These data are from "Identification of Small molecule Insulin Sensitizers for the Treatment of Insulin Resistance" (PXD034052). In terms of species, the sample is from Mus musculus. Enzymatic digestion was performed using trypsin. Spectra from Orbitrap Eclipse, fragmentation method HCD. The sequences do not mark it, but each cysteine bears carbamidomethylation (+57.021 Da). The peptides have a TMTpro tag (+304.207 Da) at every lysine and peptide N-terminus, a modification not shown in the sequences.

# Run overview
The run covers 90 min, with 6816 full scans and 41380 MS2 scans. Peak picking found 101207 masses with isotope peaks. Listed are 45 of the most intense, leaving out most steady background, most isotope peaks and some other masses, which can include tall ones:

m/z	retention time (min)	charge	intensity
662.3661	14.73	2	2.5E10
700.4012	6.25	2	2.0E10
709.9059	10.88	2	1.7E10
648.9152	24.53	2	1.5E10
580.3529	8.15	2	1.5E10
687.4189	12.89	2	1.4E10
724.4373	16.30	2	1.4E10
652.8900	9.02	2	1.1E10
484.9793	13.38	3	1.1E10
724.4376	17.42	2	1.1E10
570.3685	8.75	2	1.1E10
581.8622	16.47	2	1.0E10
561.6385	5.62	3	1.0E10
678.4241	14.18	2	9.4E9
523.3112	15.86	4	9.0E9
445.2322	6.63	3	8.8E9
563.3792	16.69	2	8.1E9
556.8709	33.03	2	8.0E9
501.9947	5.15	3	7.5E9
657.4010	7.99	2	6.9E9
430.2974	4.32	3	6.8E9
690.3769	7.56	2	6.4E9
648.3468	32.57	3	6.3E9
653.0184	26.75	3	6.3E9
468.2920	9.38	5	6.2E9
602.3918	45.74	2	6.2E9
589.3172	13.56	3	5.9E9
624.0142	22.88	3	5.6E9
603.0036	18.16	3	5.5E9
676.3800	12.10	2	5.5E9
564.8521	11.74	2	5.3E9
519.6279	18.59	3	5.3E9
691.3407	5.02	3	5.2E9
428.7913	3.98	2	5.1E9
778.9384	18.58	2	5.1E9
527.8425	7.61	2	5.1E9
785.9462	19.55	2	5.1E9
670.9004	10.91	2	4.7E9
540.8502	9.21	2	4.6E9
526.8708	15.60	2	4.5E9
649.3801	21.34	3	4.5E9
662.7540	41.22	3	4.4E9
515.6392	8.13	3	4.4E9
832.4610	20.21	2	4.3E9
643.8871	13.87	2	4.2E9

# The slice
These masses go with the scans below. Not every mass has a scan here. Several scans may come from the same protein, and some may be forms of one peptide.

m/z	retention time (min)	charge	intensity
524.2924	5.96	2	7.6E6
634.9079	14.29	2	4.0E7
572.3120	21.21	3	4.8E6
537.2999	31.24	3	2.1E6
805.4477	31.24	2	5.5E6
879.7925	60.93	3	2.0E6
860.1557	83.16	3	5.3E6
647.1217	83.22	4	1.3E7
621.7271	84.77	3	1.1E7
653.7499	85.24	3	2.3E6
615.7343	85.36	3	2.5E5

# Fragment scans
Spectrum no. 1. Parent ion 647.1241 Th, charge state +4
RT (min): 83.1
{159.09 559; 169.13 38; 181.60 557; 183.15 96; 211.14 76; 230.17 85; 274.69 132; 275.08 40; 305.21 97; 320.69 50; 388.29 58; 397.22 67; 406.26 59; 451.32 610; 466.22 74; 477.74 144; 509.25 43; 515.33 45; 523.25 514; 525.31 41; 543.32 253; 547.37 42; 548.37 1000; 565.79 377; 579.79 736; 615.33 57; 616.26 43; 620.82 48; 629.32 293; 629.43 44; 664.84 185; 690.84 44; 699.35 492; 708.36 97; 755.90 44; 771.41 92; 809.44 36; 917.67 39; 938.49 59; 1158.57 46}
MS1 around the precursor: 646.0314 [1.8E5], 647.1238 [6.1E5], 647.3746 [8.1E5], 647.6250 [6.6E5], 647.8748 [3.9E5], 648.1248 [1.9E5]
Likeliest peptide: THPMCNLVASLPLWLPK (prob. 0.99)
Protein: Ubiquitin conjugation factor E4 B (Ube4b, Q9ES00)
Assigned peaks:
  159.09 W immonium
  183.15 int(LP-CO)
  211.14 int(LP)
  274.69 y2++
  275.08 int(CN)
  305.21 intact tag
  320.69 b3++
  397.22 int(PLW)
  406.26 b1
  451.32 y1
  466.22 b5++
  515.33 a2
  523.25 b6++
  525.31 b2-H2O
  543.32 b2
  548.37 y2
  579.79 b7++
  616.26 int(PMCNL)
  629.32 b8++
  664.84 b9++
  699.35 b10-H2O++
  708.36 b10++
  755.90 b11-H2O++
  771.41 b4
  1158.57 b7

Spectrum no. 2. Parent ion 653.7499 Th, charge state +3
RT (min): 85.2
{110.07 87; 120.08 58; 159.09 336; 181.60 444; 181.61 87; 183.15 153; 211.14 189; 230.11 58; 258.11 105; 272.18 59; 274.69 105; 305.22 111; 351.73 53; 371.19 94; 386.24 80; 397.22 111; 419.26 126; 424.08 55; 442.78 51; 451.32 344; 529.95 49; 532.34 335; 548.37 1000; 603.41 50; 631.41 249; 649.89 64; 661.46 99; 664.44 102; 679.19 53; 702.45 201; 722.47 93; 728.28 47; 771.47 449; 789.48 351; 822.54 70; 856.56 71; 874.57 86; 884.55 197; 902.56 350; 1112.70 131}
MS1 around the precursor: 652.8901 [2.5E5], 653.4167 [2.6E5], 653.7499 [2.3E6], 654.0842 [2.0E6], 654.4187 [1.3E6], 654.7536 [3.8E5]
Against scan 1, this peptide measures about 626.24 Da lighter. Shared peaks include that scan's y1, y2 and y2++. Moved by the same mass: that scan's b7 to 532.34 (b2 here).
Likeliest peptide: NLVASLPLWLPK (prob. 0.99)
Protein: Ubiquitin conjugation factor E4 B (Ube4b, Q9ES00)
Assigned peaks:
  159.09 W immonium
  183.15 int(LP-CO)
  211.14 int(LP)
  274.69 y2++
  305.22 intact tag
  397.22 int(PLW)
  419.26 b1
  451.32 y1
  532.34 b2
  548.37 y2
  603.41 a3
  631.41 b3
  661.46 y3
  702.45 b4
  771.47 b5-H2O
  789.48 b5
  874.57 a6
  884.55 b6-H2O
  902.56 b6
  1112.70 b8

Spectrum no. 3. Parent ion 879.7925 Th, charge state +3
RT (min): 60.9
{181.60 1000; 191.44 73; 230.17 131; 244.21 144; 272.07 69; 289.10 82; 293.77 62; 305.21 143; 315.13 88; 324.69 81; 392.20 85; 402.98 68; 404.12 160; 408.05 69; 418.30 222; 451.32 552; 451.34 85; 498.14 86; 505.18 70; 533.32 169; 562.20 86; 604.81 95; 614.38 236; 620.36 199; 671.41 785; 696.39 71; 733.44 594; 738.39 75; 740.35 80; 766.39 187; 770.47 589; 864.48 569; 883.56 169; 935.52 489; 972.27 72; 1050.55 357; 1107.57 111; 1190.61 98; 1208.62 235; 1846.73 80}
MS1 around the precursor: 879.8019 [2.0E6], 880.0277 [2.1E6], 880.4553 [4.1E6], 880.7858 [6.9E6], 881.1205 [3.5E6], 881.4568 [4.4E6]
Likeliest peptide: unidentified

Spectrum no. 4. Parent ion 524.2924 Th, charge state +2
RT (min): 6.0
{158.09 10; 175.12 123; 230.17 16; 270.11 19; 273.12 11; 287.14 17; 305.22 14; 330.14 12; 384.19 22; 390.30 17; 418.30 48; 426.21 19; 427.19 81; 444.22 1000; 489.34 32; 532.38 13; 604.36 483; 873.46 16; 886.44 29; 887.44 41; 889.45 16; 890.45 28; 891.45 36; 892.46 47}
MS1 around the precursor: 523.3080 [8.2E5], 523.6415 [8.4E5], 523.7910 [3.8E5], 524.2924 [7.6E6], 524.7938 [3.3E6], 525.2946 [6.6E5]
Likeliest peptide: LADPGDR (prob. 0.85)
Protein: Phospholipid scramblase 3 (Plscr3, Q9JIZ9)
Assigned peaks:
  158.09 y1-NH3
  175.12 y1
  270.11 int(DPG)
  273.12 y2-NH3
  305.22 intact tag
  330.14 y3-NH3
  390.30 a1
  418.30 b1
  426.21 y4-H2O
  427.19 y4-NH3
  444.22 y4
  489.34 b2
  604.36 b3
  873.46 b6

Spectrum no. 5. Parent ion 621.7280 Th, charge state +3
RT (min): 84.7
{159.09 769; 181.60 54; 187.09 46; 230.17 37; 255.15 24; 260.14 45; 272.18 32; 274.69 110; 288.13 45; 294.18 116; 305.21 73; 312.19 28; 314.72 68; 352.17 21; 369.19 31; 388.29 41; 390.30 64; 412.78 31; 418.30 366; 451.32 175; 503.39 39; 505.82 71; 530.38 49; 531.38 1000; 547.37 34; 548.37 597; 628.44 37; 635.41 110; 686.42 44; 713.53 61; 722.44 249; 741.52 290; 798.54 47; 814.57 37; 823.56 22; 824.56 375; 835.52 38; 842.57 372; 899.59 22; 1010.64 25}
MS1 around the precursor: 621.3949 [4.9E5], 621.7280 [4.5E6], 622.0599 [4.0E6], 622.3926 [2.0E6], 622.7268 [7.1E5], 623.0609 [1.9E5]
Likeliest peptide: LLPLTWLSSPK (prob. 0.99)
Protein: NADH-ubiquinone oxidoreductase chain 4 (Mtnd4, P03911)
Assigned peaks:
  159.09 W immonium
  260.14 int(TW-CO)
  274.69 y2++
  288.13 int(TW)
  294.18 int(PLT-H2O)
  305.21 intact tag
  312.19 int(PLT)
  390.30 a1
  418.30 b1
  451.32 y1
  503.39 a2
  531.38 b2
  548.37 y2
  628.44 b3
  635.41 y3
  713.53 a4
  722.44 y4
  741.52 b4
  814.57 a5
  824.56 b5-H2O
  835.52 y5
  842.57 b5
  1010.64 b6-H2O

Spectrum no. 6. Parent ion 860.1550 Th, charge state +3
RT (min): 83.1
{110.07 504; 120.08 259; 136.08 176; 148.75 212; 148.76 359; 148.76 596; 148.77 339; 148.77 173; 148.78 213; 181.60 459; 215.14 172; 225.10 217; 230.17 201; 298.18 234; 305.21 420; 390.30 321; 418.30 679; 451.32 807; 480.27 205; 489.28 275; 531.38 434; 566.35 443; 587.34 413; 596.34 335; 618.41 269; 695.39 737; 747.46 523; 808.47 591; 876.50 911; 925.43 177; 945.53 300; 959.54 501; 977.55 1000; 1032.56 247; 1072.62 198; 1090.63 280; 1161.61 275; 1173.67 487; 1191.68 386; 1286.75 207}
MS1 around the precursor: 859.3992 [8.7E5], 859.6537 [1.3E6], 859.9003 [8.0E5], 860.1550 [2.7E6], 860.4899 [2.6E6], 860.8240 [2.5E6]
Likeliest peptide: ILSEETITLIESHLEDK (prob. 0.99)
Protein: RIKEN cDNA 9930111J21 gene 1 (9930111J21Rik1, Q5SVP0)
Assigned peaks:
  110.07 H immonium
  215.14 int(TI)
  225.10 int(SH)
  305.21 intact tag
  390.30 a1
  418.30 b1
  451.32 y1
  531.38 b2
  566.35 y2
  618.41 b3
  695.39 y3
  747.46 b4
  808.47 y4
  876.50 b5
  945.53 y5
  959.54 b6-H2O
  977.55 b6
  1032.56 y6
  1072.62 b7-H2O
  1090.63 b7
  1161.61 y7
  1173.67 b8-H2O
  1191.68 b8
  1286.75 b9-H2O

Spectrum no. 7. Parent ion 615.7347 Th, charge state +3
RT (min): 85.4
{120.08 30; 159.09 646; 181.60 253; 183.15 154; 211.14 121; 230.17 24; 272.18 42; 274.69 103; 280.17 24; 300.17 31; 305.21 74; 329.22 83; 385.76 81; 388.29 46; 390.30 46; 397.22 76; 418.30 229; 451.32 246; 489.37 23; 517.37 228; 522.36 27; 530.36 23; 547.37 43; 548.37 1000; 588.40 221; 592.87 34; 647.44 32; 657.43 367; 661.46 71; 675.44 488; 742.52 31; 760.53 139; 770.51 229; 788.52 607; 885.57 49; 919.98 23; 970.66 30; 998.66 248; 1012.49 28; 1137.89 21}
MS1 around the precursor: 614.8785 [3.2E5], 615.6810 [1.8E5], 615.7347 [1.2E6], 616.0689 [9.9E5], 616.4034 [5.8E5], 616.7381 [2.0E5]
Relative to scan 2, this peptide measures about 114.05 Da lighter. Shared peaks include scan 2's y1, y2, y2++ and y3. Moved by the same mass: that scan's b2 to 418.30 (b1 here), b3 to 517.37 (b2 here), b4 to 588.40 (b3 here), b5 to 675.44 (b4 here), b6 to 788.52 (b5 here).
Likeliest peptide: LVASLPLWLPK (prob. 0.99)
Protein: Ubiquitin conjugation factor E4 B (Ube4b, Q9ES00)
Assigned peaks:
  159.09 W immonium
  183.15 int(LP-CO)
  211.14 int(LP)
  272.18 int(LW-CO)
  274.69 y2++
  300.17 int(LW)
  305.21 intact tag
  390.30 a1
  397.22 int(PLW)
  418.30 b1
  451.32 y1
  489.37 a2
  517.37 b2
  530.36 y2-H2O
  548.37 y2
  588.40 b3
  647.44 a4
  657.43 b4-H2O
  661.46 y3
  675.44 b4
  760.53 a5
  770.51 b5-H2O
  788.52 b5
  885.57 b6
  970.66 a7
  998.66 b7

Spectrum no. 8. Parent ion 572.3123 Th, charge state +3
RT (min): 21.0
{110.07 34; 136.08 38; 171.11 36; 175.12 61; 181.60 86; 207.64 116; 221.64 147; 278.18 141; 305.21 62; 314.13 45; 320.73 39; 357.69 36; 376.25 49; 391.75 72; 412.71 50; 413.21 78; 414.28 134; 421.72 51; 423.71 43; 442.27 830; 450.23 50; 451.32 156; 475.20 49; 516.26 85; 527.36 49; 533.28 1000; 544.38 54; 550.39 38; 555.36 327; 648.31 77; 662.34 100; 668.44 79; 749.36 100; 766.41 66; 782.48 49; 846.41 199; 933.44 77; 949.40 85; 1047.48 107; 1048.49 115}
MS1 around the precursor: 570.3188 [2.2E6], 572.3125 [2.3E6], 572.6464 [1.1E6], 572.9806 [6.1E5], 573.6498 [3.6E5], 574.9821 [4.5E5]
Likeliest peptide: HLLNSPTDPFNR (prob. 0.99)
Protein: Ubiquitin conjugation factor E4 B (Ube4b, Q9ES00)
Assigned peaks:
  110.07 H immonium
  175.12 y1
  221.64 b1++
  278.18 b2++
  305.21 intact tag
  314.13 int(PTD)
  391.75 b4++
  414.28 a1
  423.71 y7++
  442.27 b1
  516.26 y4-NH3
  527.36 a2
  533.28 y4
  555.36 b2
  648.31 y5
  668.44 b3
  749.36 y6
  782.48 b4
  846.41 y7
  933.44 y8
  1047.48 y9
  1048.49 y9 isotope

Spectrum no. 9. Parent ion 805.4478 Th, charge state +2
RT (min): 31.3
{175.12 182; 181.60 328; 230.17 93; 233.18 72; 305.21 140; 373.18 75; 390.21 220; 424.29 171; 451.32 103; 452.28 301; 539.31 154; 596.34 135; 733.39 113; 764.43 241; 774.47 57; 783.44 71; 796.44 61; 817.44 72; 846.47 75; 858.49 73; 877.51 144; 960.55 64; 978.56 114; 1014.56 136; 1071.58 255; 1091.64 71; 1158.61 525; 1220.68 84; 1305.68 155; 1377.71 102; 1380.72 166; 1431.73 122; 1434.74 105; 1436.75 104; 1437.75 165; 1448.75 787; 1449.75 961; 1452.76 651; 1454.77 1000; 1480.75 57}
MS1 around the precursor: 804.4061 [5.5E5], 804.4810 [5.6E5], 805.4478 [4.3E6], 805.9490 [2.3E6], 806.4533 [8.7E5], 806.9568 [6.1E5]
Likeliest peptide: FSGPAITLENTR (prob. 0.99)
Protein: Ubiquitin conjugation factor E4 B (Ube4b, Q9ES00)
Assigned peaks:
  175.12 y1
  305.21 intact tag
  373.18 y3-NH3
  390.21 y3
  424.29 a1
  452.28 b1
  539.31 b2
  596.34 b3
  733.39 y6
  764.43 b5
  796.44 precursor-H2O++
  846.47 y7
  877.51 b6
  960.55 b7-H2O
  978.56 b7
  1014.56 y9
  1071.58 y10
  1091.64 b8
  1158.61 y11
  1220.68 b9

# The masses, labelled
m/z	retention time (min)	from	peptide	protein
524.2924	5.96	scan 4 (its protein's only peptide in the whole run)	LADPGDR	Plscr3 (rests on one peptide)
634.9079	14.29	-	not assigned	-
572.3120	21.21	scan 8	HLLNSPTDPFNR	Ube4b
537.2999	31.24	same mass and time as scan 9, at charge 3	FSGPAITLENTR	Ube4b
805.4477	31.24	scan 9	FSGPAITLENTR	Ube4b
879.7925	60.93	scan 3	not assigned	-
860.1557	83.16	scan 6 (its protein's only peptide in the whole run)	ILSEETITLIESHLEDK	RIKEN cDNA 9930111J21 gene 1 (Q5SVP0) (rests on one peptide)
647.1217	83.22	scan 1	THPMCNLVASLPLWLPK	Ube4b
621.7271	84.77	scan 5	LLPLTWLSSPK	Mtnd4
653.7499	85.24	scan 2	NLVASLPLWLPK	Ube4b
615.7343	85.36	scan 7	LVASLPLWLPK	Ube4b

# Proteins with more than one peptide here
- Scans 1, 2, 7, 8 and 9: 5 peptides of Ubiquitin conjugation factor E4 B (Ube4b, Q9ES00). These scans cover residues 430-446, 483-494 and 1132-1143 of its 1173 residues.